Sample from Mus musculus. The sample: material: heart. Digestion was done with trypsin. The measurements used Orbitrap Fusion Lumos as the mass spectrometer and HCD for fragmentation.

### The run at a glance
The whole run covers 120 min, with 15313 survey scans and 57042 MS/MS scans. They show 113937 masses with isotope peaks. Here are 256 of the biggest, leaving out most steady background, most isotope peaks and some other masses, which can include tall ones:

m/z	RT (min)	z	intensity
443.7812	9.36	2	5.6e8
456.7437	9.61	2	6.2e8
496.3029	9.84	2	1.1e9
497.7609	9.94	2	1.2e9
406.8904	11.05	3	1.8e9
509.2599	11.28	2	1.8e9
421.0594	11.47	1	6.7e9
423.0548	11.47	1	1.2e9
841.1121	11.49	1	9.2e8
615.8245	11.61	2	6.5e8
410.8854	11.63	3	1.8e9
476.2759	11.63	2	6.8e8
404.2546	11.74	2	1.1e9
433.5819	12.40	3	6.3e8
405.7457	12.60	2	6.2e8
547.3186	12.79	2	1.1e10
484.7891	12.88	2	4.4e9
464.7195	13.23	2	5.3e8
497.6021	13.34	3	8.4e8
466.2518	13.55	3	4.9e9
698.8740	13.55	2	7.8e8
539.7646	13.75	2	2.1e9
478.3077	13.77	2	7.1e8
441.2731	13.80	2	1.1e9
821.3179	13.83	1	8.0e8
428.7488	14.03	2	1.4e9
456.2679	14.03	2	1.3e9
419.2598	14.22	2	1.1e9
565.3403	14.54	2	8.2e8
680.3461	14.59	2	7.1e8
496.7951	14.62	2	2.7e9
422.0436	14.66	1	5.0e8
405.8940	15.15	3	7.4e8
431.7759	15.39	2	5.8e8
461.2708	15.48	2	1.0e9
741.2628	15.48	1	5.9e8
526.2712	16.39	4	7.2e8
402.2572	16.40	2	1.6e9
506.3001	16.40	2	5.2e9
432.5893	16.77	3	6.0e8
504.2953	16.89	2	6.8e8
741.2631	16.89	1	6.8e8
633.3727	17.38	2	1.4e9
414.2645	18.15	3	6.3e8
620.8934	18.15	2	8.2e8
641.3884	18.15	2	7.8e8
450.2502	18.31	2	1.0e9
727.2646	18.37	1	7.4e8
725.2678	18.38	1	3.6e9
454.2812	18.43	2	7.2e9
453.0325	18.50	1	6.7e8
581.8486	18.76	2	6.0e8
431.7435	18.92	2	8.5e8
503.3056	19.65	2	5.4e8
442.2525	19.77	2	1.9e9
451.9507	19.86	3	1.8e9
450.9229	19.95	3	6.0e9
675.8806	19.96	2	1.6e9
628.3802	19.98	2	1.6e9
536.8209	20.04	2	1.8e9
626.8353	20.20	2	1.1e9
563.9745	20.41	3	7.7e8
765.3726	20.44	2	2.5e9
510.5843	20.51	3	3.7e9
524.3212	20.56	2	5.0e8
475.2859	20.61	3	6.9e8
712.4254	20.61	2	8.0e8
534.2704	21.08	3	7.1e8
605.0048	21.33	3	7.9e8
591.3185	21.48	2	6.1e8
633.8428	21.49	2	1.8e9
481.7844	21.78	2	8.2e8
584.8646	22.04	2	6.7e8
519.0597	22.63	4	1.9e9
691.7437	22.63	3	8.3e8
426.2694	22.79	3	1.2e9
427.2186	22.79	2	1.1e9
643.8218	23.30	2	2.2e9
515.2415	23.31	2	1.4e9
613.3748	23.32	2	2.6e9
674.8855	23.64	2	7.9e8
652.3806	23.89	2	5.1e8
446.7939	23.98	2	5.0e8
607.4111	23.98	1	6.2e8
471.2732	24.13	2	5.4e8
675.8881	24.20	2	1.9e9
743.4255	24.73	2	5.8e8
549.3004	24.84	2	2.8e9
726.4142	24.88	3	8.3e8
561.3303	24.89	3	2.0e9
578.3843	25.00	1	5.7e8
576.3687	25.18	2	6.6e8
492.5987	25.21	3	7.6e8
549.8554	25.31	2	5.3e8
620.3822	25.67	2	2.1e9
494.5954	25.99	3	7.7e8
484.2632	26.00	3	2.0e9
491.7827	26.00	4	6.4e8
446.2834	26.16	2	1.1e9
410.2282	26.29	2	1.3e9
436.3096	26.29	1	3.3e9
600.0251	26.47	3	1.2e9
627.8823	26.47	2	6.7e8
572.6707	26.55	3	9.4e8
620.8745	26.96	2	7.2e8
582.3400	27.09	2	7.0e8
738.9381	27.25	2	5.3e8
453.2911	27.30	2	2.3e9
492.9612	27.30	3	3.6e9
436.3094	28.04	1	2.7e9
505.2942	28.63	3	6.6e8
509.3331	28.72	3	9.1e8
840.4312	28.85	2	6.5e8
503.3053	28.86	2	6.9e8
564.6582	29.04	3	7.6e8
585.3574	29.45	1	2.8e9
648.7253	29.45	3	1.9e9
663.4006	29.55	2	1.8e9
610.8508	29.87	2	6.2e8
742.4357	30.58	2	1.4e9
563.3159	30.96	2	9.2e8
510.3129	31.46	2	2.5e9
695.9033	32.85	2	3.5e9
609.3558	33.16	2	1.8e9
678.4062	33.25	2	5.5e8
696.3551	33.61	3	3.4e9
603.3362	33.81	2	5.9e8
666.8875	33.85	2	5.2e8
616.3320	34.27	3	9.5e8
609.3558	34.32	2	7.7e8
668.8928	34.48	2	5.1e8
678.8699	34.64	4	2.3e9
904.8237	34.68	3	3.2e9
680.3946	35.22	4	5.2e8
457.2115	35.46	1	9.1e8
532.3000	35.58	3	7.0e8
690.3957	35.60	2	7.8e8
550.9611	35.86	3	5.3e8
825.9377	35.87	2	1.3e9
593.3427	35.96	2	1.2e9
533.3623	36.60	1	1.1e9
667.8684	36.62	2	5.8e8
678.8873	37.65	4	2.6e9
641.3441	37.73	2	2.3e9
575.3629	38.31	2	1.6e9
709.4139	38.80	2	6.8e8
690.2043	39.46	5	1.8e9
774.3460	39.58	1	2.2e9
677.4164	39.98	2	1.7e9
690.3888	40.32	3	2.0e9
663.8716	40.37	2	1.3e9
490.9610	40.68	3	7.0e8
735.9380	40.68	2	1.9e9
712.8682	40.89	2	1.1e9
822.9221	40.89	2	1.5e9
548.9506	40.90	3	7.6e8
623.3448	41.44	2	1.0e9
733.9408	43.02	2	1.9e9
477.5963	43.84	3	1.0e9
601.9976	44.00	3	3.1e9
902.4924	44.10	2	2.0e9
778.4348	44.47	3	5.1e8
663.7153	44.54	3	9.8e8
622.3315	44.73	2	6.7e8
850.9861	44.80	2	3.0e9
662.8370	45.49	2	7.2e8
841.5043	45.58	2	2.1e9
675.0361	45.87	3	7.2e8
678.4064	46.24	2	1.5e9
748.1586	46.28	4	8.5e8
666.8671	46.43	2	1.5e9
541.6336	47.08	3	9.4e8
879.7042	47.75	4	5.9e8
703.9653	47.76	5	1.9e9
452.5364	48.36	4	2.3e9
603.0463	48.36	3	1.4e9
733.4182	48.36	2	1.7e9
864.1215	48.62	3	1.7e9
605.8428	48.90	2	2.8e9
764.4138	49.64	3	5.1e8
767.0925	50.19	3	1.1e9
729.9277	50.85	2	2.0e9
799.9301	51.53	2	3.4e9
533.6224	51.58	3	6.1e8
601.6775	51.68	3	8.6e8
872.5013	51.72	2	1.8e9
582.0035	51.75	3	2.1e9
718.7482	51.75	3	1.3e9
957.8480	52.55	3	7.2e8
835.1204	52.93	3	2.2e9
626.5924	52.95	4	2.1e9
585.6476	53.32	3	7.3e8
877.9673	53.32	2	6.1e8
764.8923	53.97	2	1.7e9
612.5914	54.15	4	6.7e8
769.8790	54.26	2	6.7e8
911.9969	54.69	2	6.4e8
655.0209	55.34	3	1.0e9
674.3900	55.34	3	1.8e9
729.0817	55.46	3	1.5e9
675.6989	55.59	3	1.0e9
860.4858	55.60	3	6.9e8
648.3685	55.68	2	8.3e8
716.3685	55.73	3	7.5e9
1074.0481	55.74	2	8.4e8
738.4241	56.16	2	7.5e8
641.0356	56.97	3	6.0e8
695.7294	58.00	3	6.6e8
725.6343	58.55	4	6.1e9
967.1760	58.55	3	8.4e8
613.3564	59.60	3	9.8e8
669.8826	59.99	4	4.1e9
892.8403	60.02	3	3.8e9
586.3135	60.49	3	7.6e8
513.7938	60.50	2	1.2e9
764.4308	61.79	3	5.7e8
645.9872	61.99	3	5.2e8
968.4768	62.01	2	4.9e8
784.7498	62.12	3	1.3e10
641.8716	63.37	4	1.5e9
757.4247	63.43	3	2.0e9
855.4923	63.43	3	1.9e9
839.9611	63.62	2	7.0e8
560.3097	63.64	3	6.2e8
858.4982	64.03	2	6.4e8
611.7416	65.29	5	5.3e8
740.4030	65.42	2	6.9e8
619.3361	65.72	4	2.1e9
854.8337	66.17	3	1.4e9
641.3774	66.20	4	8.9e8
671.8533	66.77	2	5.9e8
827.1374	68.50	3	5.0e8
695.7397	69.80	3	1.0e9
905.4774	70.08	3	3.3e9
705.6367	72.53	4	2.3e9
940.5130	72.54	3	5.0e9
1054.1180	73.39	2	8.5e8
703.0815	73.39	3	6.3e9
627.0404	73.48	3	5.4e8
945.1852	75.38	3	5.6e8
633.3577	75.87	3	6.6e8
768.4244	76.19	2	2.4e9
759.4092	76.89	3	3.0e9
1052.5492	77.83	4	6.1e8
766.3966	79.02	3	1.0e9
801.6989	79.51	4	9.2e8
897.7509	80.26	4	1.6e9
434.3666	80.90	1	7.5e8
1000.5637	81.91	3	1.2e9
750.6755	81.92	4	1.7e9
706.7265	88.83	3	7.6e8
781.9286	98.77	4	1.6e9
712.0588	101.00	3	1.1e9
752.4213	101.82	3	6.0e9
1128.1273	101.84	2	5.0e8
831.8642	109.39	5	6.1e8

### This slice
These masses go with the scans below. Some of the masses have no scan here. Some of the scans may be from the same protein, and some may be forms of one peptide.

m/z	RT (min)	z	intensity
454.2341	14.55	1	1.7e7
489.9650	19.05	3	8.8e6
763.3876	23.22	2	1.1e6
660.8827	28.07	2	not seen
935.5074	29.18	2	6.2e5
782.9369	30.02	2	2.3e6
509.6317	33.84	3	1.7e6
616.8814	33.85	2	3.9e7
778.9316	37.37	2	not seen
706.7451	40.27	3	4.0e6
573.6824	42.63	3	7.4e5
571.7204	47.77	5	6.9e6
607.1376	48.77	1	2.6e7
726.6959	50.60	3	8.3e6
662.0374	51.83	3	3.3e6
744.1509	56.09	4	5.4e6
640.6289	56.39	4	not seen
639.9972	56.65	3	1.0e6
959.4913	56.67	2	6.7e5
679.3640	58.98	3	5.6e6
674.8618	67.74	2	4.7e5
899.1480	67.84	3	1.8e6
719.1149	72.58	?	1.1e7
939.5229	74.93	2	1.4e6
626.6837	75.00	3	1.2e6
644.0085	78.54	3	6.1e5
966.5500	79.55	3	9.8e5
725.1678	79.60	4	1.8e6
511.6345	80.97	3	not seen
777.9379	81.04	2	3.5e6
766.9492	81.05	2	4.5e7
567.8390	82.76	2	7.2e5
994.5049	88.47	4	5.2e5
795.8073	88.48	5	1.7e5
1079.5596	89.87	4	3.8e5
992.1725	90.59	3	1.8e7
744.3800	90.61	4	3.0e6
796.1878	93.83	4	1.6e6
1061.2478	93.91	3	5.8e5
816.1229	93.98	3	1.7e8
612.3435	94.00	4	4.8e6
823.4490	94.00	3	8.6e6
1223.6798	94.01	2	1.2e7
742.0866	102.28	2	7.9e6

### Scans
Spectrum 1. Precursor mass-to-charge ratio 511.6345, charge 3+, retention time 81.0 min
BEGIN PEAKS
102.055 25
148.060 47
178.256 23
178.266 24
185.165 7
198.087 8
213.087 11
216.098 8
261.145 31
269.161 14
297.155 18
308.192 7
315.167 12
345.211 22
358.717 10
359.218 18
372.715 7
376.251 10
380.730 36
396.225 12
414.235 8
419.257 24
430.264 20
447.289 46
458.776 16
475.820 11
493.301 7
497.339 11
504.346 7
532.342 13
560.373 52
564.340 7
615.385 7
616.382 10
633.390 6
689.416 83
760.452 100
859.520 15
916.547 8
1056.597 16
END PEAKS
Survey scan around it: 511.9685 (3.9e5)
Candidate sequences: {"(tmtpro)-AALEAVGGTVVLE": "99%"}
From: Large ribosomal subunit protein bL12m (Mrpl12, Q9DB15)
Peak identities:
760.452: b5
689.416: b4
560.373: b3
148.060: y1
447.289: b2
261.145: y2
102.055: Imm-E
1056.597: b9-H2O
859.520: b6
315.167: internal VGGT
376.251: b1
216.098: internal GGT
916.547: b7
198.087: internal GGT-H2O

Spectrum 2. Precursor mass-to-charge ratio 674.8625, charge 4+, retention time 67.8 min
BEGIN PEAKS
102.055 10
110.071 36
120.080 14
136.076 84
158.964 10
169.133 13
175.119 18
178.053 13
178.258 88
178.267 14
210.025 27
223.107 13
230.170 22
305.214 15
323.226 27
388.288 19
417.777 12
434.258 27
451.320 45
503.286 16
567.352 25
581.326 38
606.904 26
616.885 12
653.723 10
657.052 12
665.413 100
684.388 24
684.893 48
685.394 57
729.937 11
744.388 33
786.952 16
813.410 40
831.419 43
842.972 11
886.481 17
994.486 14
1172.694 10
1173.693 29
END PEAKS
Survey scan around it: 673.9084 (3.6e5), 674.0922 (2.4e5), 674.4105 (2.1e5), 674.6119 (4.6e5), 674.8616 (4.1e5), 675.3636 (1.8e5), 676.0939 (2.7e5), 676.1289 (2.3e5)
Candidate sequences: {"(tmtpro)-EFYSYENEPVGIENLK(tmtpro)R at M+1": "99%"}
From: Microsomal triglyceride transfer protein large subunit (Mttp, O08601)
Peak identities:
665.413: y9^2
136.076: Imm-Y
831.419: b4
813.410: b4-H2O
581.326: b2
744.388: b3
434.258: b1
567.352: y7^2
175.119: y1
786.952: y11^2
305.214: cleaved tag
120.080: Imm-F
994.486: b5
417.777: y4^2
616.885: y8^2
842.972: y12-NH3^2
729.937: y10^2
102.055: Imm-E

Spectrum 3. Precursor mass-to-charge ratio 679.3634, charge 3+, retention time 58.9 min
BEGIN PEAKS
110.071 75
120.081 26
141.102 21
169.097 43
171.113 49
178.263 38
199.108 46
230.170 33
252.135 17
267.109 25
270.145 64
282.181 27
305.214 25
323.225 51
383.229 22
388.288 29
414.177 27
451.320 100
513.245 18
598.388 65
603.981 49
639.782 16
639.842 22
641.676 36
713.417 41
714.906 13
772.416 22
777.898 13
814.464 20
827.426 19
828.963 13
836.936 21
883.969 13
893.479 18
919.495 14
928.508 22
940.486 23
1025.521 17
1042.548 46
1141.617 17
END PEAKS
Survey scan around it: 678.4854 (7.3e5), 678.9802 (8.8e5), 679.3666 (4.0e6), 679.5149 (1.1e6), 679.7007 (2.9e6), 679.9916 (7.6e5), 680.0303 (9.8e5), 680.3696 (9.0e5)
Candidate sequences: {"TPALVFEHVNNTDFK(tmtpro)": "99%"}
From: Casein kinase II subunit alpha (Csnk2a1, Q60737)
Peak identities:
451.320: y1
110.071: Imm-H
598.388: y2
270.145: b3
171.113: a2
199.108: b2
1042.548: y6
169.097: internal PA
713.417: y3
282.181: internal PAL
414.177: internal FEH
120.081: Imm-F
305.214: cleaved tag
267.109: internal EH
639.842: y8^2
383.229: b4
928.508: y5
141.102: internal PA-CO
814.464: y4
827.426: y11^2
513.245: internal VFEH
1025.521: y6-NH3
1141.617: y7
252.135: b3-H2O
919.495: y13^2
883.969: y12^2
777.898: y10^2

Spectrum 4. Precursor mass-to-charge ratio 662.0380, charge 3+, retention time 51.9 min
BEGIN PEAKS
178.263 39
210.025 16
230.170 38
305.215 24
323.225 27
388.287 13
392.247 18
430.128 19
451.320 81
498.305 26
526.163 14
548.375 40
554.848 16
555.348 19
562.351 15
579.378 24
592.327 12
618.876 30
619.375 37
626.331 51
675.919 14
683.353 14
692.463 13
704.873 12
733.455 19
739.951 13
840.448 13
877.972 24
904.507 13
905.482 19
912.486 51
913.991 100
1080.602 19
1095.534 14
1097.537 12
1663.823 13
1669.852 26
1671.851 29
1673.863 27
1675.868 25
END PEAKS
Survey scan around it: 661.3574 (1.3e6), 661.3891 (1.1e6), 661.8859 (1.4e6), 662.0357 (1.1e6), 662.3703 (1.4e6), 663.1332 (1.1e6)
Candidate sequences: {"(tmtpro)-SEALAGAPLDNAPK(tmtpro) with a sodium ion in place of a proton (+21.982 Da); the site is not settled": "40%"}
From: Large ribosomal subunit protein bL12m (Mrpl12, Q9DB15), if the peptide is right
Peak identities:
451.320: y1
548.375: y2
305.215: cleaved tag
733.455: y4
1080.602: y7
392.247: b1
904.507: b7
592.327: b3

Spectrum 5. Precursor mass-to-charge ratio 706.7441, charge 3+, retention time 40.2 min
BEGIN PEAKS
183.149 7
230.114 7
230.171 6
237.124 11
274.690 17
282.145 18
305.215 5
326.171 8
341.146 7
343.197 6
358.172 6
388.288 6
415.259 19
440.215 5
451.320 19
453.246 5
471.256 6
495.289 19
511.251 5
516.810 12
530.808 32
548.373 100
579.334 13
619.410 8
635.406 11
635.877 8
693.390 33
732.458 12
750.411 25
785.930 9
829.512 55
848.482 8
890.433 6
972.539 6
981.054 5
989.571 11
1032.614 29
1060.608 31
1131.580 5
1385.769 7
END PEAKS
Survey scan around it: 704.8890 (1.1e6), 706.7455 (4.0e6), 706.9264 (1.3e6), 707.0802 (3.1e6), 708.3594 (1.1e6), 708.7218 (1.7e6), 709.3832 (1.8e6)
Candidate sequences: {"(tmtpro)-RSEALAGAPLDNAPK(tmtpro)": "99%"}
From: Large ribosomal subunit protein bL12m (Mrpl12, Q9DB15)
Peak identities:
548.373: y2
693.390: b11^2
530.808: b8^2
1060.608: b8
1032.614: a8
750.411: b12^2
451.320: y1
495.289: b7^2
274.690: y2^2
579.334: b9^2
989.571: b7
785.930: b13^2
848.482: y5
635.877: b10^2
619.410: y3
326.171: internal PLD
1385.769: b11
972.539: b7-NH3
440.215: internal PLDN
305.215: cleaved tag
511.251: internal PLDNA

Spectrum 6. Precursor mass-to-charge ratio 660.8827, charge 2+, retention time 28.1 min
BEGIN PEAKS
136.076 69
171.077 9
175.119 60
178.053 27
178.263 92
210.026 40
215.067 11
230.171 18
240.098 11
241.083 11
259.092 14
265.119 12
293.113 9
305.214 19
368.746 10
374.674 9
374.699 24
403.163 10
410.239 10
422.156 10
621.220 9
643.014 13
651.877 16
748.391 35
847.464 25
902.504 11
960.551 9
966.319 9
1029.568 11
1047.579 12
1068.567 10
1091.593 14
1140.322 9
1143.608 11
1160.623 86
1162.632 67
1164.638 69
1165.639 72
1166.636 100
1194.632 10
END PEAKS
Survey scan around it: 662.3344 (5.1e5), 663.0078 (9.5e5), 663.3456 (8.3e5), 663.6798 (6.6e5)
Candidate sequences: {"(tmtpro)-NTNNVISVR": "99%"}
From: Threonine--tRNA ligase 2, cytoplasmic (Tars3, Q8BLY2)
Peak identities:
175.119: y1
748.391: b4
847.464: b5
305.214: cleaved tag
651.877: p-H2O^2
1047.579: b7
1029.568: b7-H2O
902.504: y8
960.551: b6

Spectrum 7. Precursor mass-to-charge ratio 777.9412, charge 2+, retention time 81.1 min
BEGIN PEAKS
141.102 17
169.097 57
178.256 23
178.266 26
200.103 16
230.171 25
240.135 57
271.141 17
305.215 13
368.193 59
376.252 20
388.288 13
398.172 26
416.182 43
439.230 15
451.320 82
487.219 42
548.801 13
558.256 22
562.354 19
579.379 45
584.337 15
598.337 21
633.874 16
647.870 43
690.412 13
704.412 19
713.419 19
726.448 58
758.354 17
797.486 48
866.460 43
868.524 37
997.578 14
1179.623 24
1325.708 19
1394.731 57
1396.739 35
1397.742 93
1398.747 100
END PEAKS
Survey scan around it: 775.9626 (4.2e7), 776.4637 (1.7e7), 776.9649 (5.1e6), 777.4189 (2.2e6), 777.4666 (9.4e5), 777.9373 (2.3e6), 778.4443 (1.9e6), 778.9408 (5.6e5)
Candidate sequences: no peptide assigned

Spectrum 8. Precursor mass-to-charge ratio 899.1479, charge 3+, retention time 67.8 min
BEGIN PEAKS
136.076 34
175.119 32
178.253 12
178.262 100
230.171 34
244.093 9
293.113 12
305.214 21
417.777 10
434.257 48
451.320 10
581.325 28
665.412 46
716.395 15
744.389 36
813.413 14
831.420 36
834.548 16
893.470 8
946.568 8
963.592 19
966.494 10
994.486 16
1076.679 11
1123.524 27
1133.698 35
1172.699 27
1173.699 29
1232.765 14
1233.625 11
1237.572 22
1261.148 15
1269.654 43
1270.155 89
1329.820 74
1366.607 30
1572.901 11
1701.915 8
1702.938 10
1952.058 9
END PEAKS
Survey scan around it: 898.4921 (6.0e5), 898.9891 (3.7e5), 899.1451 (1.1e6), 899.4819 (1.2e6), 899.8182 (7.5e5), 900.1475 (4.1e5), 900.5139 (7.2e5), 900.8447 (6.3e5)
Candidate sequences: {"(tmtpro)-EFYSYENEPVGIENLK(tmtpro)R": "99%"}
From: Microsomal triglyceride transfer protein large subunit (Mttp, O08601)
Peak identities:
1329.820: y9
434.257: b1
665.412: y9^2
744.389: b3
831.420: b4
1133.698: y7
136.076: Imm-Y
175.119: y1
1366.607: b8
581.325: b2
1123.524: b6
1237.572: b7
305.214: cleaved tag
963.592: y5
834.548: y4
994.486: b5
1261.148: b16^2
716.395: a3
813.413: b4-H2O
1232.765: y8
293.113: internal YE
1572.901: y11
1076.679: y6
417.777: y4^2
966.494: a5
244.093: internal EN
946.568: y5-NH3
893.470: p-NH3^3

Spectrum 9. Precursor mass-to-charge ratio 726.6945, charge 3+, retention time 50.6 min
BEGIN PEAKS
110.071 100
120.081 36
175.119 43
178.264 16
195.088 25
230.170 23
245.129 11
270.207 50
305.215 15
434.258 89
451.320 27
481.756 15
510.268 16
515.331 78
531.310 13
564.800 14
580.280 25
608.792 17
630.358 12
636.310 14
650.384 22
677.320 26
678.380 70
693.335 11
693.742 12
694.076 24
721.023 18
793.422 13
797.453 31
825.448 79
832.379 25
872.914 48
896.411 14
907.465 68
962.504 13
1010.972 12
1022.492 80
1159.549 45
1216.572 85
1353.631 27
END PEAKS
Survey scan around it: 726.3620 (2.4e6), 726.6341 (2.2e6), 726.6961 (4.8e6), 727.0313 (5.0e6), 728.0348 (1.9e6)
Candidate sequences: {"(tmtpro)-EPFFHGHDNYDQLVR": "99%"}
From: Casein kinase II subunit alpha (Csnk2a1, Q60737)
Peak identities:
110.071: Imm-H
434.258: b1
1216.572: y10
1022.492: y8
825.448: b4
515.331: y4
678.380: b3
907.465: y7
872.914: y14^2
1159.549: y9
175.119: y1
120.081: Imm-F
797.453: a4
1353.631: y11
677.320: y11^2
195.088: internal HG
580.280: y9^2
832.379: b11^2
650.384: a3
721.023: p-NH3^3
608.792: y10^2
510.268: b6^2
305.215: cleaved tag
481.756: b5^2
896.411: b12^2
636.310: b8^2
793.422: y6
962.504: b5
531.310: b2
630.358: y5
245.129: internal PF
693.335: b9^2

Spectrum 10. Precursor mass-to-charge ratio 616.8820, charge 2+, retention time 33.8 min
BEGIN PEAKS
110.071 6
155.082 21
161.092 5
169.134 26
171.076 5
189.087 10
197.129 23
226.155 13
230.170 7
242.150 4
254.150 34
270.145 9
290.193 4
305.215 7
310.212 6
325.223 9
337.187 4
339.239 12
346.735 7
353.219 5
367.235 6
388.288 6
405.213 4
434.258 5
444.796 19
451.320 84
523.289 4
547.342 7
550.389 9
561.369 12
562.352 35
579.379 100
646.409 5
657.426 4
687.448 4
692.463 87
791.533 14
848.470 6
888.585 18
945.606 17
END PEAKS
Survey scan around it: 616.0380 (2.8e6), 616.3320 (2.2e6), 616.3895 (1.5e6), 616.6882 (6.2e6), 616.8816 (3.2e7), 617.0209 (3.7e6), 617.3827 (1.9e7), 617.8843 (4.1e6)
Candidate sequences: {"TSVGPVIQK(tmtpro)": "99%"}
From: NADPH-dependent 3-demethoxyubiquinone 3-hydroxylase, mitochondrial (Coq7, P97478)
Peak identities:
579.379: y2
692.463: y3
451.320: y1
562.352: y2-NH3
254.150: internal VGP
169.134: internal PV-CO
197.129: internal PV
155.082: internal GP
444.796: y5^2
888.585: y5
945.606: y6
791.533: y4
561.369: y2-H2O
189.087: b2
270.145: b3-H2O
305.215: cleaved tag
367.235: internal GPVI
310.212: internal PVI
161.092: a2
353.219: internal VGPV
171.076: b2-H2O
242.150: internal IQ
523.289: b6-H2O

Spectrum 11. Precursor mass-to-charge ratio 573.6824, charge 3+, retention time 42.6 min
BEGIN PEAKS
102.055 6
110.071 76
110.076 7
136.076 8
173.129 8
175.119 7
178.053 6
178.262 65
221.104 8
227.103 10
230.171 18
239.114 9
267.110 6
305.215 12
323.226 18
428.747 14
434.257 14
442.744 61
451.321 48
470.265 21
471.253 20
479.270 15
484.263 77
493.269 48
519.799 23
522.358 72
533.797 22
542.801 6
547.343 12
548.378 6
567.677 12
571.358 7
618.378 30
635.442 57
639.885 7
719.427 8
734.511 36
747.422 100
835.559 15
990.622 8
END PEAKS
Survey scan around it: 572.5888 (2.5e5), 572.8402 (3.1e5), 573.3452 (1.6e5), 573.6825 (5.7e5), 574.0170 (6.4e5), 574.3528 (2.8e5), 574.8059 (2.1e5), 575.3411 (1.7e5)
Candidate sequences: {"(tmtpro)-ELAEHTVIAK(tmtpro)": "99%"}
From: Threonine--tRNA ligase 2, cytoplasmic (Tars3, Q8BLY2)
Peak identities:
747.422: b4
484.263: b6-H2O^2
110.071: Imm-H
522.358: y2
442.744: b5^2
635.442: y3
493.269: b6^2
451.321: y1
734.511: y4
618.378: b3
533.797: b7-H2O^2
835.559: y5
434.257: b1
305.215: cleaved tag
547.343: b2
567.677: p-H2O^3
239.114: internal HT
221.104: internal HT-H2O
719.427: a4
542.801: b7^2
267.110: internal EH
102.055: Imm-E

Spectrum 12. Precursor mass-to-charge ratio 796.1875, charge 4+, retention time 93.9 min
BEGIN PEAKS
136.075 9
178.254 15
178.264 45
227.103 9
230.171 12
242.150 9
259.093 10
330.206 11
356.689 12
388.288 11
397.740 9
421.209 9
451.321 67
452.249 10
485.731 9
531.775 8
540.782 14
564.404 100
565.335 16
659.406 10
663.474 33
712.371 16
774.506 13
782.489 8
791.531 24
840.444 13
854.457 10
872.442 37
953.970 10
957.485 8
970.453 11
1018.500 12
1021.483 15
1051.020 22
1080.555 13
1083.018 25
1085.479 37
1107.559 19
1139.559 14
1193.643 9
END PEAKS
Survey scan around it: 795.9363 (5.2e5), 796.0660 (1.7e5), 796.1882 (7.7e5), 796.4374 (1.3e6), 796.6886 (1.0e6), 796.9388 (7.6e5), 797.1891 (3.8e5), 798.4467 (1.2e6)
Candidate sequences: {"(tmtpro)-M(ox)LM(ox)EEDPEK(tmtpro)YEELLQVIK(tmtpro)": "99%"}
From: NADPH-dependent 3-demethoxyubiquinone 3-hydroxylase, mitochondrial (Coq7, P97478)
Peak identities:
564.404: y2
451.321: y1
1085.479: b6
872.442: b9^2
663.474: y3
1083.018: b12^2
791.531: y4
712.371: b3
565.335: b2
1021.483: b6-CH4SO
1139.559: b13^2
774.506: y4-NH3
1080.555: internal PEK(tmtpro)YEE
1018.500: b11^2
970.453: b5
659.406: internal PEK(tmtpro)
452.249: b1
953.970: b10^2
259.093: internal EE
854.457: internal EK(tmtpro)YE
242.150: internal LQ
136.075: Imm-Y
227.103: internal PE

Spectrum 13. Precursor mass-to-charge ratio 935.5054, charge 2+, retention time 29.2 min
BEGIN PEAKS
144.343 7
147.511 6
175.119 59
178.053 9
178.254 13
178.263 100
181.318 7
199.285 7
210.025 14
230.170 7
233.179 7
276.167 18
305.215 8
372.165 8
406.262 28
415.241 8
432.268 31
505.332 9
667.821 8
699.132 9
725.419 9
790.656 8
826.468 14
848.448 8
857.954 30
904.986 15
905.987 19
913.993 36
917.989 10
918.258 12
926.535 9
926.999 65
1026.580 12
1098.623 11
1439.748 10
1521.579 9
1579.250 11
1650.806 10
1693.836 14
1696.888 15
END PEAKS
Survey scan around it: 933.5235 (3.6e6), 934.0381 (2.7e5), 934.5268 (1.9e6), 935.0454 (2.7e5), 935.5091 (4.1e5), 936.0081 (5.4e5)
Candidate sequences: {"(tmtpro)-TVGYTVTAPEDTRR": "99%"}
From: Phosphomannomutase 2 (Pmm2, Q9Z2M7)
Peak identities:
926.999: p-NH3^2
175.119: y1
432.268: y3
406.262: b1
826.468: b5
1026.580: b7
505.332: b2
725.419: b4
305.215: cleaved tag
848.448: b13^2
415.241: y3-NH3

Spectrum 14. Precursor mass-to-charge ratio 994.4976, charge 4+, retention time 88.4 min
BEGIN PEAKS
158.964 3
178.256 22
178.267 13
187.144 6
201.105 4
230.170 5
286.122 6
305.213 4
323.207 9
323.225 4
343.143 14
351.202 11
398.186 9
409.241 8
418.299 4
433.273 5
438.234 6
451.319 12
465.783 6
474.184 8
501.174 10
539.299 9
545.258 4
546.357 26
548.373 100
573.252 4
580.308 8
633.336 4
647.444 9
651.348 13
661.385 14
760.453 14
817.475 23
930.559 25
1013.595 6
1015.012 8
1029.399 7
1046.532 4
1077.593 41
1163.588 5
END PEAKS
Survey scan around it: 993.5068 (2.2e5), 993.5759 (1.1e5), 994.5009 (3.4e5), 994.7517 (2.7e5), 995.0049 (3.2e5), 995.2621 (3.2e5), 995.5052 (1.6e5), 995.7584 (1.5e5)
Candidate sequences: {"(tmtpro)-IQDVGLM(ox)PMGGMVPGPVSAAAPASEAAEEEDVPK(tmtpro)": "90%"}
From: Large ribosomal subunit protein bL12m (Mrpl12, Q9DB15)
Peak identities:
548.373: y2
1077.593: b7
546.357: b2
930.559: b6
817.475: b5
760.453: b4
343.143: internal PMGG
661.385: b3
451.319: y1
351.202: internal VPGP
647.444: y3
474.184: internal PMGGM
1013.595: b7-CH4SO
286.122: internal PMG
438.234: internal PGPVS
1163.588: y21^2
418.299: b1
573.252: internal PMGGMV
305.213: cleaved tag

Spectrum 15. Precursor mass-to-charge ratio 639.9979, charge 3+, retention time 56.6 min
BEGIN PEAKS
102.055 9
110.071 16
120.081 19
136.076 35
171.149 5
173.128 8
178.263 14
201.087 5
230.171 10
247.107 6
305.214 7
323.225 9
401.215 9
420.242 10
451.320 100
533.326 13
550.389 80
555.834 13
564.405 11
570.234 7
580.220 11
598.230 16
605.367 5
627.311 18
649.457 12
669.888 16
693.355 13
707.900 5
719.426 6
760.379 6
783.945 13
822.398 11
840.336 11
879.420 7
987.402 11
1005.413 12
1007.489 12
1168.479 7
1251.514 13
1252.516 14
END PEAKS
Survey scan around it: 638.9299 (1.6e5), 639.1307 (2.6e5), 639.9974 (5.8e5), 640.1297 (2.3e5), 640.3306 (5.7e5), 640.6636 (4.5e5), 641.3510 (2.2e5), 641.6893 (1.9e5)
Candidate sequences: {"EAMEHPYFYTVVK(tmtpro)": "99%"}
From: Casein kinase II subunit alpha (Csnk2a1, Q60737)
Peak identities:
451.320: y1
550.389: y2
136.076: Imm-Y
120.081: Imm-F
598.230: b5
110.071: Imm-H
1252.516: b10-H2O iso1
1251.514: b10-H2O
649.457: y3
1005.413: b8
987.402: b8-H2O
840.336: b7-H2O
580.220: b5-H2O
102.055: a1
570.234: a5
1168.479: b9
305.214: cleaved tag
201.087: b2

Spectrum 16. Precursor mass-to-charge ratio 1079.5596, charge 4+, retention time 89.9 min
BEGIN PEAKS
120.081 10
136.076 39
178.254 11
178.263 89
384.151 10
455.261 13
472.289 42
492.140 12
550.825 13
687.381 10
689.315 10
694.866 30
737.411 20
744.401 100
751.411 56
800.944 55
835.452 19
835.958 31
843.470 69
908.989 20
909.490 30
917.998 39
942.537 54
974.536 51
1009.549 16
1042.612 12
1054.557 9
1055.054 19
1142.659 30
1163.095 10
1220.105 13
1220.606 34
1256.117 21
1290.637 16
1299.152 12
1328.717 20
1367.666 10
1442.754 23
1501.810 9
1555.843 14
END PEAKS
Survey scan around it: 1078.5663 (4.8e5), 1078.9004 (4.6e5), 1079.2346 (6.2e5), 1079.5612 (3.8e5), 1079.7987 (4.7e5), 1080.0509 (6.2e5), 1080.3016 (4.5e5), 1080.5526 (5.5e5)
Candidate sequences: {"RLGK(tmtpro)PEDC(cam)AGIVSFLC(cam)SEDASYINGETVVVGGGTPSRL": "90%"}
From: Dehydrogenase/reductase SDR family member 4 (Dhrs4, Q99LB2)
Peak identities:
744.401: y8
843.470: y9
751.411: b11^2
800.944: b12^2
942.537: y10
974.536: b15^2
472.289: y4
136.076: Imm-Y
917.998: b14^2
1220.606: b19^2 iso1
835.958: b13-H2O^2 iso1
694.866: b10^2
909.490: b14-NH3^2
1142.659: y12
1442.754: y15
908.989: b14-H2O^2
1328.717: y14
1055.054: b16^2 iso1
835.452: b13-H2O^2
1290.637: b21-NH3^2
1555.843: y16
455.261: y4-NH3
1220.105: b19^2
550.825: b7^2
492.140: internal C(cam)SED
1299.152: b21^2
687.381: y7
120.081: Imm-F
1501.810: b11
1054.557: b16^2

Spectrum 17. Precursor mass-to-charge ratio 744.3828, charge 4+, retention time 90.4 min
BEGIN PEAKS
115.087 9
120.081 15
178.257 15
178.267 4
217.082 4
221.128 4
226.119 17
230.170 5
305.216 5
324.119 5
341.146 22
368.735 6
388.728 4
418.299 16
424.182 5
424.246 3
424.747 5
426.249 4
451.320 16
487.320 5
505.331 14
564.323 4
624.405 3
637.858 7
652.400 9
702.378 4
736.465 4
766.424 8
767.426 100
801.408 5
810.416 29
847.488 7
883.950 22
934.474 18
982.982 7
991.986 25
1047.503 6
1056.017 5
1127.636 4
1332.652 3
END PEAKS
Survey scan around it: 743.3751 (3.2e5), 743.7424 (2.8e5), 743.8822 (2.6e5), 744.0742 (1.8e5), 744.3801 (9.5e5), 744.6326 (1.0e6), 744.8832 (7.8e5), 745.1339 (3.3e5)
Candidate sequences: {"(tmtpro)-ISFDPQDTFESEFYLDEK(tmtpro)R": "99%"}
From: Serine protease inhibitor A3K (Serpina3k, P07759) (or a close relative)
Peak identities:
767.426: b4
810.416: y10^2
991.986: y13^2
883.950: y11^2
341.146: internal DPQ
934.474: y12^2
226.119: internal PQ
418.299: b1
120.081: Imm-F
505.331: b2
652.400: b3
637.858: y7^2
982.982: y13-H2O^2
368.735: y3^2
1047.503: y14-NH3^2
305.216: cleaved tag
1056.017: y14^2
801.408: y10-H2O^2
487.320: b2-H2O
564.323: y6^2
702.378: y8^2
736.465: y3
217.082: internal DT
1127.636: y6
426.249: y4^2
624.405: a3

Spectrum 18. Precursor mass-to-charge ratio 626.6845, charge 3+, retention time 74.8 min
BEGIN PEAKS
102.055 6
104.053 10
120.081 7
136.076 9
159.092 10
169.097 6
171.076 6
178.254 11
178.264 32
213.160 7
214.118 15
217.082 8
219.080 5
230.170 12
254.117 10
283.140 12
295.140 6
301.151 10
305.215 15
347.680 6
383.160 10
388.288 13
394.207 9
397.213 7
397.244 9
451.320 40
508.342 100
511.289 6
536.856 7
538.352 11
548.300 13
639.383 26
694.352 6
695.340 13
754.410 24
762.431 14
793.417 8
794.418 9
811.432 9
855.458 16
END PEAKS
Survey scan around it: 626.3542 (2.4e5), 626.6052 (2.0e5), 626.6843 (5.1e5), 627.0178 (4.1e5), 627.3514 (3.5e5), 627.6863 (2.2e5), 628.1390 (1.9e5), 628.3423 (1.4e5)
Candidate sequences: {"VNSVNPTVVLTDMGK(tmtpro)": "99%"}
From: Carbonyl reductase [NADPH] 2 (Cbr2, P08074)
Peak identities:
508.342: y2
451.320: y1
639.383: y3
754.410: y4
855.458: y5
214.118: b2
305.215: cleaved tag
695.340: b7-NH3
283.140: b3-H2O
104.053: Imm-M
301.151: b3
811.432: b8
397.244: internal PTVV
794.418: b8-H2O iso1
793.417: b8-H2O
217.082: internal TD
213.160: internal VL
694.352: b7-H2O

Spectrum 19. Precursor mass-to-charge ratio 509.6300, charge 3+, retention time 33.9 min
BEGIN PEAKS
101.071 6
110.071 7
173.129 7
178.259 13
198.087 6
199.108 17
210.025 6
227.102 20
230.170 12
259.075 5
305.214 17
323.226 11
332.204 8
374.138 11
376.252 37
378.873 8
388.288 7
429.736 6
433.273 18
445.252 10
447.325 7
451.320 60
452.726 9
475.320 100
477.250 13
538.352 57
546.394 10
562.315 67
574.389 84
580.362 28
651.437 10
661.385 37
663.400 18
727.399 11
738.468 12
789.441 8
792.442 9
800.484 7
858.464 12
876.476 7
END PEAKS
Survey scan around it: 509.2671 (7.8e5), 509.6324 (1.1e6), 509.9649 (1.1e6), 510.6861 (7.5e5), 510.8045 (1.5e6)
Candidate sequences: {"(tmtpro)-AVVPEM(ox)EK(tmtpro)": "99%"}
From: Dehydrogenase/reductase SDR family member 4 (Dhrs4, Q99LB2)
Peak identities:
475.320: b2
574.389: b3
451.320: y1
376.252: b1
580.362: y2
227.102: internal PE
663.400: y3-CH4SO
199.108: internal PE-CO
305.214: cleaved tag
477.250: y5^2
374.138: internal PEM(ox)
727.399: y3
445.252: y5-CH4SO^2
546.394: a3
792.442: y4-CH4SO
447.325: a2
800.484: b5

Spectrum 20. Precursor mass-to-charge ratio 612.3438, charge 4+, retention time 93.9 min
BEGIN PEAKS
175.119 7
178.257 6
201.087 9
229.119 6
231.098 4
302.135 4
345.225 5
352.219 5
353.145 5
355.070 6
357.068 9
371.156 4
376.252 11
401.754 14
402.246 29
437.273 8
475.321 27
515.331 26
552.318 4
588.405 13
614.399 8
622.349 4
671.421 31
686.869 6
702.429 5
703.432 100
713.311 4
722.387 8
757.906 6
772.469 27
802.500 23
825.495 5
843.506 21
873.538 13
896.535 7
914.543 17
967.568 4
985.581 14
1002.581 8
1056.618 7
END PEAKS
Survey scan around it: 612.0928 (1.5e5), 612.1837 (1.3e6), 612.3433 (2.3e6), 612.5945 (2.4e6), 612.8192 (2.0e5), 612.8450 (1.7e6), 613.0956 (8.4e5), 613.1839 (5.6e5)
Candidate sequences: {"(tmtpro)-AVLDVAETGTEAAAATGVIGGIR": "99%"}
From: Serine protease inhibitor A3K (Serpina3k, P07759)
Peak identities:
703.432: b4
671.421: y7
402.246: y4
772.469: y8
475.321: b2
515.331: y5
802.500: b5
843.506: y9
914.543: y10
985.581: y11
873.538: b6
588.405: b3
376.252: b1
201.087: internal AE
614.399: y6
1002.581: b7
1056.618: y12
896.535: y10-H2O
175.119: y1
229.119: internal LD
825.495: y9-H2O
345.225: y3
967.568: y11-H2O
302.135: internal AET
231.098: internal ET

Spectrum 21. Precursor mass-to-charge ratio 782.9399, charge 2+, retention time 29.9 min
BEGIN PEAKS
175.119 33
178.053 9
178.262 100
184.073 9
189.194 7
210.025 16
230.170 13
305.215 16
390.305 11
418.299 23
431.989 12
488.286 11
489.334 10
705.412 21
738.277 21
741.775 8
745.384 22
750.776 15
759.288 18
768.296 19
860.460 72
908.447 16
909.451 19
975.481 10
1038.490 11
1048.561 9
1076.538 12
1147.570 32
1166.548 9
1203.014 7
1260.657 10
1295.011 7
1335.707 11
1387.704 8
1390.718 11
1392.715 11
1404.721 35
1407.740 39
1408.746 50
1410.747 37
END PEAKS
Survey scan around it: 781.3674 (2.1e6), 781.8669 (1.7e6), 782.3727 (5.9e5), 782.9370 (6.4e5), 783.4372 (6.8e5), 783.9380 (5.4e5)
Candidate sequences: {"(tmtpro)-LATDNTQLQTR": "99%"}
From: Nuclear mitotic apparatus protein 1 (Numa1, E9Q7G0)
Peak identities:
860.460: y7
175.119: y1
1147.570: y10
418.299: b1
705.412: b4
305.215: cleaved tag
1076.538: y9
390.305: a1
489.334: b2
975.481: y8
1048.561: b7

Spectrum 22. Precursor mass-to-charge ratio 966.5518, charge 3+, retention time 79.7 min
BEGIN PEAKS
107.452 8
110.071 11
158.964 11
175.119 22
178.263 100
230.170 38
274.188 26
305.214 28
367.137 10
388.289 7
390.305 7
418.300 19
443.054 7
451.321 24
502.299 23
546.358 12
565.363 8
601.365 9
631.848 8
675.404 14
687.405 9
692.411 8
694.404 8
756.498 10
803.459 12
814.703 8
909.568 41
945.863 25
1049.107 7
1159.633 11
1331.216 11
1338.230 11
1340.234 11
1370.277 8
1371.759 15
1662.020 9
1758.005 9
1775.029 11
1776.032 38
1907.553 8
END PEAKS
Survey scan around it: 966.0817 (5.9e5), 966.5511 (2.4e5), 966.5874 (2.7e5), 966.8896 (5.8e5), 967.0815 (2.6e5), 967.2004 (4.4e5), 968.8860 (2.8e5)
Candidate sequences: {"(tmtpro)-LQEQLQDLEELQK(tmtpro)ENK(tmtpro)": "99%"}
From: Nuclear mitotic apparatus protein 1 (Numa1, E9Q7G0)
Peak identities:
305.214: cleaved tag
451.321: y1
418.300: b1
675.404: b3
803.459: b4
546.358: b2
1159.633: b7
694.404: y3
565.363: y2
390.305: a1

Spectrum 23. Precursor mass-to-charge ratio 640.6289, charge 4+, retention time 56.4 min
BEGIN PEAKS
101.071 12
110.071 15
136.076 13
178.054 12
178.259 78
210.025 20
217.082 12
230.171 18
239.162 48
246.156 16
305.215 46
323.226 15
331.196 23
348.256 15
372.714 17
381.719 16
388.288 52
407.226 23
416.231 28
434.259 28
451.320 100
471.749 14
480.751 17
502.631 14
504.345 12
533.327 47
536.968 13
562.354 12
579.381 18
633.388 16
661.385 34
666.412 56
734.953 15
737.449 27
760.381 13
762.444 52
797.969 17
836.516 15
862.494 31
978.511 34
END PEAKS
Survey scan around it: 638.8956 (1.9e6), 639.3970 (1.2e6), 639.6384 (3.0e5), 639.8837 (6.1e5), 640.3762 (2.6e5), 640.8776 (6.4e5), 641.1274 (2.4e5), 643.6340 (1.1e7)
Candidate sequences: {"(tmtpro)-EVQTSELK(tmtpro)AEVASQK(tmtpro)": "99%"}
From: Band 4.1-like protein 2 (Epb41l2, O70318)
Peak identities:
451.320: y1
666.412: y3
533.327: b2
305.215: cleaved tag
661.385: b3
978.511: b6
862.494: b10^2
434.259: b1
737.449: y4
579.381: y2
797.969: b9^2
633.388: a3
734.953: y8^2
836.516: y5
101.071: Imm-Q
562.354: y2-NH3
217.082: internal SE
504.345: internal K(tmtpro)A

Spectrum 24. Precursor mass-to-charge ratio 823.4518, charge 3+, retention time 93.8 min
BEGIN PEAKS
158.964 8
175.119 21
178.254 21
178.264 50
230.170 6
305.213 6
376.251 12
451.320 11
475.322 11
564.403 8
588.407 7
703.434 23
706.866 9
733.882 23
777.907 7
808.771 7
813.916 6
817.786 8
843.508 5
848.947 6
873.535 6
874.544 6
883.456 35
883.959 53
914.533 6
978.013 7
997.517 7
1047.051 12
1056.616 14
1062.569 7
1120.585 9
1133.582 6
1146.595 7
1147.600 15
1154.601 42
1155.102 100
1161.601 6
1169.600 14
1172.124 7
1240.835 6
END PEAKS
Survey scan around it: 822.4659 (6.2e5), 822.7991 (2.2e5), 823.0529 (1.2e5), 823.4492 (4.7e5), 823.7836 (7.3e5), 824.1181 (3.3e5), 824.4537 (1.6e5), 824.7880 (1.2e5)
Candidate sequences: {"(tmtpro)-AVLDVAETGTEAAAATGVIGGIR and a sodium ion in place of a proton (+21.982 Da), position not fixed by the fragments": "40%"}
From: Serine protease inhibitor A3K (Serpina3k, P07759), if the peptide is right
Peak identities:
883.959: y19^2 iso1
883.456: y19^2
733.882: y16^2
703.434: b4
175.119: y1
1056.616: y12
376.251: b1
1047.051: y22^2
475.322: b2
817.786: p-NH3^3
997.517: y21^2
588.407: b3
874.544: b6 iso1
914.533: y10
873.535: b6
305.213: cleaved tag
843.508: y9

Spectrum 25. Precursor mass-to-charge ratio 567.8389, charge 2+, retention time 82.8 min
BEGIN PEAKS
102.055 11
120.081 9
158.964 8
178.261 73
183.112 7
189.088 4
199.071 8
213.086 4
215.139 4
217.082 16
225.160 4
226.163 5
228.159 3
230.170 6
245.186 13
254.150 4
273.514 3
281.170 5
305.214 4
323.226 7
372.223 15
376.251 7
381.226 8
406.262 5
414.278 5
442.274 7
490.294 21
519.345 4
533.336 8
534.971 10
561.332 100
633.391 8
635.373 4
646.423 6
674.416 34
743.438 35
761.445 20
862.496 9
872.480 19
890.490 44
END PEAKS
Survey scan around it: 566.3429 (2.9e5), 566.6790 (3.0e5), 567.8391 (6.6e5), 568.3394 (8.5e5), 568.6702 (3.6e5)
Candidate sequences: {"(tmtpro)-AGGAISELL": "99%"}
From: Retinoblastoma-binding protein 5 (Rbbp5, Q8BX09)
Peak identities:
561.332: b4
890.490: b7
743.438: b6-H2O
674.416: b5
490.294: b3
761.445: b6
872.480: b7-H2O
217.082: internal SE
245.186: y2
102.055: Imm-E
862.496: a7
533.336: a4
199.071: internal SE-H2O
376.251: b1
646.423: a5
189.088: internal SE-CO
305.214: cleaved tag

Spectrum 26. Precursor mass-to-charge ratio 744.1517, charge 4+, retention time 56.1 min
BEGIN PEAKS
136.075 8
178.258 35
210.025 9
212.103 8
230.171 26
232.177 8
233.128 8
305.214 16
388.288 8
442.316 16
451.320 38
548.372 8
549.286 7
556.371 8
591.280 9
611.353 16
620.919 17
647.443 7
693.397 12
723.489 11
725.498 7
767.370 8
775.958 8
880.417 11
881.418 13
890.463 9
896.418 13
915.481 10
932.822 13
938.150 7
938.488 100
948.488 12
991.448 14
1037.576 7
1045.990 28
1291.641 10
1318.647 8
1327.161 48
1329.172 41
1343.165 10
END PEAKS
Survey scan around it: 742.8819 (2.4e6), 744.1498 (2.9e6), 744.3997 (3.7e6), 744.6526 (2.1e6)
Candidate sequences: {"(tmtpro)-SC(cam)SQEERIEFYELDK(tmtpro)K(tmtpro)": "90%"}
From: Phosphomannomutase 2 (Pmm2, Q9Z2M7)
Peak identities:
451.320: y1
1045.990: b14^2
442.316: y2^2
305.214: cleaved tag
896.418: b5
693.397: y11^3
591.280: b7^2
136.075: Imm-Y
556.371: y4^2
767.370: b4
775.958: y7^2

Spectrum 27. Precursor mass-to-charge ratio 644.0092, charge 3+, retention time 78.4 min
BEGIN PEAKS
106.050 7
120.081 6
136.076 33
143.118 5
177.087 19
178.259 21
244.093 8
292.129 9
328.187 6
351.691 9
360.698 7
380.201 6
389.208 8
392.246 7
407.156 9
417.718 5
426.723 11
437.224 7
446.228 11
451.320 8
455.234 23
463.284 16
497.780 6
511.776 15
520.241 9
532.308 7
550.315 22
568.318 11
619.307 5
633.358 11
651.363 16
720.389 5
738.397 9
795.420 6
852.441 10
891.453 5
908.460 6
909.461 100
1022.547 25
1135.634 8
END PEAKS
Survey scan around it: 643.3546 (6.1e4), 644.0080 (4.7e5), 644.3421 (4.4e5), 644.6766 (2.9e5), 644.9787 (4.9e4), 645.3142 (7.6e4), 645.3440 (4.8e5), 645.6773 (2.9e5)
Candidate sequences: {"(tmtpro)-SASTSGGGILVDAGYLAS": "99%"}
From: Carbonyl reductase [NADPH] 2 (Cbr2, P08074)
Peak identities:
909.461: b8
136.076: Imm-Y
1022.547: b9
550.315: b3
177.087: y2
463.284: b2
651.363: b4
633.358: b4-H2O
852.441: b7
738.397: b5
292.129: internal AGY
407.156: internal DAGY
244.093: internal DAG
1135.634: b10
106.050: y1
532.308: b3-H2O
392.246: b1
795.420: b6
328.187: internal LVD
720.389: b5-H2O
891.453: b8-H2O

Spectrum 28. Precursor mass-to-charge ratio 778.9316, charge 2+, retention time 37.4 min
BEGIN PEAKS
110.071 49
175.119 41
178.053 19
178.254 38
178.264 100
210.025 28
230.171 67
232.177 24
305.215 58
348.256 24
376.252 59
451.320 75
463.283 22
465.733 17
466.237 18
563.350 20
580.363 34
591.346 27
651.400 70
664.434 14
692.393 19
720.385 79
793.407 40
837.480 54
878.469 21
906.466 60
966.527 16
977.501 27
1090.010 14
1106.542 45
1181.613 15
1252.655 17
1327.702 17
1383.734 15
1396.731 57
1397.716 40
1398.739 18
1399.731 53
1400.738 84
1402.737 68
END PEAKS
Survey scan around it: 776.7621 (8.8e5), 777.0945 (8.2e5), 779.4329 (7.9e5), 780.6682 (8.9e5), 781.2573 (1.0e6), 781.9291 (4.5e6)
Candidate sequences: {"(tmtpro)-ASQEWAEK(tmtpro)": "99%"}
From: Nuclear mitotic apparatus protein 1 (Numa1, E9Q7G0)
Peak identities:
720.385: b4
451.320: y1
651.400: y3
906.466: b5
376.252: b1
305.215: cleaved tag
837.480: y4
1106.542: b7
580.363: y2
977.501: b6
591.346: b3
348.256: a1
463.283: b2
878.469: a5
563.350: a3
692.393: a4
966.527: y5
1181.613: y7

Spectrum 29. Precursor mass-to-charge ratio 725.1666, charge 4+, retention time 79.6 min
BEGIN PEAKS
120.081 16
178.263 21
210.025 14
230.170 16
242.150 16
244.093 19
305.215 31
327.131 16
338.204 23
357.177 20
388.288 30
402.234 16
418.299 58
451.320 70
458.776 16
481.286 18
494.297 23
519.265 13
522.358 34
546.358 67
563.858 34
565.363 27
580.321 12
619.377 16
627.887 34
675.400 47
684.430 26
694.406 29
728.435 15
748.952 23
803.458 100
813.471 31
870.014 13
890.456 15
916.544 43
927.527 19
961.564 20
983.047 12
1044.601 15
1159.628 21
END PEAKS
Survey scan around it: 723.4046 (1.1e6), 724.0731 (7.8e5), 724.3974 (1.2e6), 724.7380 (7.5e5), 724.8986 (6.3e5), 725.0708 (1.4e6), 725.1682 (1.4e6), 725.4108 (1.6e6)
The same neutral mass as scan 22, in a different charge state and at about the same time. Recurring here: that scan's b1, b2, b3, b4, b7, y1, y2 and y3.
Candidate sequences: {"(tmtpro)-LQEQLQDLEELQK(tmtpro)ENK(tmtpro)": "99%"}
From: Nuclear mitotic apparatus protein 1 (Numa1, E9Q7G0)
Peak identities:
803.458: b4
451.320: y1
546.358: b2
418.299: b1
675.400: b3
916.544: b5
563.858: y4^2
627.887: y5^2
305.215: cleaved tag
813.471: y8^2
694.406: y3
565.363: y2
684.430: y6^2
748.952: y7^2
1159.628: b7
357.177: internal LQD
244.093: internal QD
927.527: y10^2
619.377: y5-NH3^2
242.150: internal QL
1044.601: b6
870.014: y9^2
983.047: y11-NH3^2

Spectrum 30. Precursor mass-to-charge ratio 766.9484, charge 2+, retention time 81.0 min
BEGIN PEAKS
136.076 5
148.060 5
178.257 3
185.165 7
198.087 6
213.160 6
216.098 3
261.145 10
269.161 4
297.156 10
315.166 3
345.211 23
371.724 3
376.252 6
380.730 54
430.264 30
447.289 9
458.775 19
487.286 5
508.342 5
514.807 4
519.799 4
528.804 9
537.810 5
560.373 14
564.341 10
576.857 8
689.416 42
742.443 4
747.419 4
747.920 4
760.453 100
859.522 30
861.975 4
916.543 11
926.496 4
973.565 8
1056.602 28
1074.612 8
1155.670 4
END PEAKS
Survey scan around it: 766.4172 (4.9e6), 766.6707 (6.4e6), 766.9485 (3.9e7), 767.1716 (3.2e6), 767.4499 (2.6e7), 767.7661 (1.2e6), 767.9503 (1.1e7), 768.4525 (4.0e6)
The same neutral mass as scan 1, at another charge and at about the same time. The peaks in common include scan 1's b2, b3, b4, b5, b6, b7, y1 and y2.
Candidate sequences: {"(tmtpro)-AALEAVGGTVVLE": "99%"}
From: Large ribosomal subunit protein bL12m (Mrpl12, Q9DB15)
Peak identities:
760.453: b5
689.416: b4
859.522: b6
1056.602: b9-H2O
560.373: b3
916.543: b7
261.145: y2
447.289: b2
1074.612: b9
973.565: b8
185.165: internal VL-CO
198.087: internal GGT-H2O
213.160: internal VL
376.252: b1
148.060: y1
1155.670: b10-H2O
742.443: b5-H2O
315.166: internal VGGT
216.098: internal GGT

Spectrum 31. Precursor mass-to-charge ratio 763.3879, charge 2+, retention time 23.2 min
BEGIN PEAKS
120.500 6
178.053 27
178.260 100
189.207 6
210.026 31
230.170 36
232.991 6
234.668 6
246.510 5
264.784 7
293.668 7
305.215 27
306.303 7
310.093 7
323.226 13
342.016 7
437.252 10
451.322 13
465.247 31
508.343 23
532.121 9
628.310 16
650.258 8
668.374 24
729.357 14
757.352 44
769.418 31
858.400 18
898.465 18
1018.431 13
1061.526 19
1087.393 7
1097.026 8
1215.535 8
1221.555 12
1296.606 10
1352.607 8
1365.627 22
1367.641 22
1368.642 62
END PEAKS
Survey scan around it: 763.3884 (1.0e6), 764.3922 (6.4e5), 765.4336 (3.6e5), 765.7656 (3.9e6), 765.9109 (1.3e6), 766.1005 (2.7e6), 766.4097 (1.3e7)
Candidate sequences: {"(tmtpro)-C(cam)YETC(cam)GK(tmtpro)": "99%"}
From: Group XIIA secretory phospholipase A2 (Pla2g12a, Q9EPR2)
Peak identities:
757.352: b3
769.418: y4
465.247: b1
305.215: cleaved tag
668.374: y3
508.343: y2
1061.526: y6
858.400: b4
898.465: y5
628.310: b2
729.357: a3
451.322: y1
1018.431: b5
437.252: a1

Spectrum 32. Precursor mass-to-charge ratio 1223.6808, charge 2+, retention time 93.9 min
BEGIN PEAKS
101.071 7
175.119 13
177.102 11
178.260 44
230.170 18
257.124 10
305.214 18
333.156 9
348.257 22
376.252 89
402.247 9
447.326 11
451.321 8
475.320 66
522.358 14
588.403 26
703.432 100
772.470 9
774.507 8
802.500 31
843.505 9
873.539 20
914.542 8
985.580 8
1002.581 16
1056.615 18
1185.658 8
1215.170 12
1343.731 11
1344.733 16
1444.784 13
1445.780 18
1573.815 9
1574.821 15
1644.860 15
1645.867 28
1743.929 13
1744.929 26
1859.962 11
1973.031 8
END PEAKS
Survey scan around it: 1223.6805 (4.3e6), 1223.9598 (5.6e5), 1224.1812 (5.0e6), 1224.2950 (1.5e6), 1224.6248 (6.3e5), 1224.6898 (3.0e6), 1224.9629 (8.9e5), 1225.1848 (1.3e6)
Same neutral mass as scan 20, in a different charge state and at about the same time. Recurring here: scan 20's b7, y1, y4, y8, y9, y10, y11 and y12.
Candidate sequences: {"(tmtpro)-AVLDVAETGTEAAAATGVIGGIR": "99%"}
From: Serine protease inhibitor A3K (Serpina3k, P07759)
Peak identities:
703.432: b4
376.252: b1
475.320: b2
802.500: b5
1645.867: y18 iso1
588.403: b3
348.257: a1
873.539: b6
1056.615: y12
1445.780: y16 iso1
305.214: cleaved tag
1344.733: y15 iso1
1002.581: b7
1644.860: y18
1574.821: y17 iso1
175.119: y1
1444.784: y16
1743.929: y19
1215.170: p-NH3^2
1343.731: y15
447.326: a2
1573.815: y17
402.247: y4
843.505: y9
772.470: y8
985.580: y11
774.507: a5
914.542: y10
1185.658: y13

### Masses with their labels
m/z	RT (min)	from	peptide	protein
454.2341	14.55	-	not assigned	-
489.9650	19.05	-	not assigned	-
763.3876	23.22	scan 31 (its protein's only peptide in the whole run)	(tmtpro)-C(cam)YETC(cam)GK(tmtpro)	Pla2g12a (rests on one peptide)
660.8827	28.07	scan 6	(tmtpro)-NTNNVISVR	Tars3
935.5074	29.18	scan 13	(tmtpro)-TVGYTVTAPEDTRR	Pmm2
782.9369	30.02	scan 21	(tmtpro)-LATDNTQLQTR	Numa1
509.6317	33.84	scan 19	(tmtpro)-AVVPEM(ox)EK(tmtpro)	Dhrs4
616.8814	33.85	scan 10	TSVGPVIQK(tmtpro)	Coq7
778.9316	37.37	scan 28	(tmtpro)-ASQEWAEK(tmtpro)	Numa1
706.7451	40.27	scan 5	(tmtpro)-RSEALAGAPLDNAPK(tmtpro)	Mrpl12
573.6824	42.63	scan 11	(tmtpro)-ELAEHTVIAK(tmtpro)	Tars3
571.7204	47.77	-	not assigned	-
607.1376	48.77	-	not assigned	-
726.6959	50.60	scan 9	(tmtpro)-EPFFHGHDNYDQLVR	Csnk2a1
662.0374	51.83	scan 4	(tmtpro)-SEALAGAPLDNAPK(tmtpro) and a sodium ion in place of a proton (+21.982 Da), position not fixed by the fragments (only a guess)	Mrpl12, if the peptide is right
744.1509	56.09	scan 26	(tmtpro)-SC(cam)SQEERIEFYELDK(tmtpro)K(tmtpro)	Pmm2
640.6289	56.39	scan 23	(tmtpro)-EVQTSELK(tmtpro)AEVASQK(tmtpro)	Epb41l2
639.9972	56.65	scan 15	EAMEHPYFYTVVK(tmtpro)	Csnk2a1
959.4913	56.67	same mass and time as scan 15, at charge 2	EAMEHPYFYTVVK(tmtpro)	Csnk2a1
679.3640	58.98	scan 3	TPALVFEHVNNTDFK(tmtpro)	Csnk2a1
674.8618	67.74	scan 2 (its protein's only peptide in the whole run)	(tmtpro)-EFYSYENEPVGIENLK(tmtpro)R at M+1	Mttp (rests on one peptide)
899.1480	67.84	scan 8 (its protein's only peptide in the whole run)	(tmtpro)-EFYSYENEPVGIENLK(tmtpro)R	Mttp (rests on one peptide)
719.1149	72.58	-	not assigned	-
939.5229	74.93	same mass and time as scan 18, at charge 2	VNSVNPTVVLTDMGK(tmtpro)	Cbr2
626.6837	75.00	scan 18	VNSVNPTVVLTDMGK(tmtpro)	Cbr2
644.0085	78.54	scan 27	(tmtpro)-SASTSGGGILVDAGYLAS	Cbr2
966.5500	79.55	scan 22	(tmtpro)-LQEQLQDLEELQK(tmtpro)ENK(tmtpro)	Numa1
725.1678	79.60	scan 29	(tmtpro)-LQEQLQDLEELQK(tmtpro)ENK(tmtpro)	Numa1
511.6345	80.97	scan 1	(tmtpro)-AALEAVGGTVVLE	Mrpl12
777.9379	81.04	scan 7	not assigned	-
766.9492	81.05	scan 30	(tmtpro)-AALEAVGGTVVLE	Mrpl12
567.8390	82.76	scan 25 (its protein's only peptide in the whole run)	(tmtpro)-AGGAISELL	Rbbp5 (rests on one peptide)
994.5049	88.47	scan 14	(tmtpro)-IQDVGLM(ox)PMGGMVPGPVSAAAPASEAAEEEDVPK(tmtpro)	Mrpl12
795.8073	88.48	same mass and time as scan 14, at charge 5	(tmtpro)-IQDVGLM(ox)PMGGMVPGPVSAAAPASEAAEEEDVPK(tmtpro)	Mrpl12
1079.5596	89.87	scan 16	RLGK(tmtpro)PEDC(cam)AGIVSFLC(cam)SEDASYINGETVVVGGGTPSRL	Dhrs4
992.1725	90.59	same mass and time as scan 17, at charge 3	(tmtpro)-ISFDPQDTFESEFYLDEK(tmtpro)R	Serpina3k (or a close relative)
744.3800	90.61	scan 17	(tmtpro)-ISFDPQDTFESEFYLDEK(tmtpro)R	Serpina3k (or a close relative)
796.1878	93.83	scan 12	(tmtpro)-M(ox)LM(ox)EEDPEK(tmtpro)YEELLQVIK(tmtpro)	Coq7
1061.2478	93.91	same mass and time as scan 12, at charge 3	(tmtpro)-M(ox)LM(ox)EEDPEK(tmtpro)YEELLQVIK(tmtpro)	Coq7
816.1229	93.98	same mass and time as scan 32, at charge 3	(tmtpro)-AVLDVAETGTEAAAATGVIGGIR	Serpina3k
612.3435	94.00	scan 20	(tmtpro)-AVLDVAETGTEAAAATGVIGGIR	Serpina3k
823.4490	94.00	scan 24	(tmtpro)-AVLDVAETGTEAAAATGVIGGIR + a sodium ion in place of a proton (+21.982 Da) (site open) (only a guess)	Serpina3k, if the peptide is right
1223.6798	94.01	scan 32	(tmtpro)-AVLDVAETGTEAAAATGVIGGIR	Serpina3k
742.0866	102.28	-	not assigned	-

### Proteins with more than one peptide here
- Scans 1, 5, 14 and 30: 3 peptides of Large ribosomal subunit protein bL12m (Mrpl12, Q9DB15). These scans cover residues 45-59, 93-126 and 189-201 of its 201 residues. Scan 4 may belong here too.
- Scans 3, 9 and 15: 3 peptides of Casein kinase II subunit alpha (Csnk2a1, Q60737). These scans cover residues 108-122, 230-244 and 317-329 of its 391 residues.
- Scans 6 and 11: 2 peptides of Threonine--tRNA ligase 2, cytoplasmic (Tars3, Q8BLY2). These scans cover residues 145-153 and 179-188 of its 790 residues.
- Scans 10 and 12: 2 peptides of NADPH-dependent 3-demethoxyubiquinone 3-hydroxylase, mitochondrial (Coq7, P97478). These scans cover residues 77-85 and 155-172 of its 217 residues.
- Scans 13 and 26: 2 peptides of Phosphomannomutase 2 (Pmm2, Q9Z2M7). These scans cover residues 131-146 and 222-235 of its 242 residues.
- Scans 16 and 19: 2 peptides of Dehydrogenase/reductase SDR family member 4 (Dhrs4, Q99LB2). These scans cover residues 152-159 and 242-279 of its 279 residues.
- Scans 17, 20 and 32: 2 peptides of Serine protease inhibitor A3K (Serpina3k, P07759). These scans cover residues 218-236 and 361-383 of its 418 residues. 1 of the peptides could also come from a close relative. Scan 24 may belong here too.
- Scans 18 and 27: 2 peptides of Carbonyl reductase [NADPH] 2 (Cbr2, P08074). These scans cover residues 174-188 and 227-244 of its 244 residues.
- Scans 21, 22, 28 and 29: 3 peptides of Nuclear mitotic apparatus protein 1 (Numa1, E9Q7G0). These scans cover residues 349-356, 423-433 and 1613-1628 of its 2094 residues.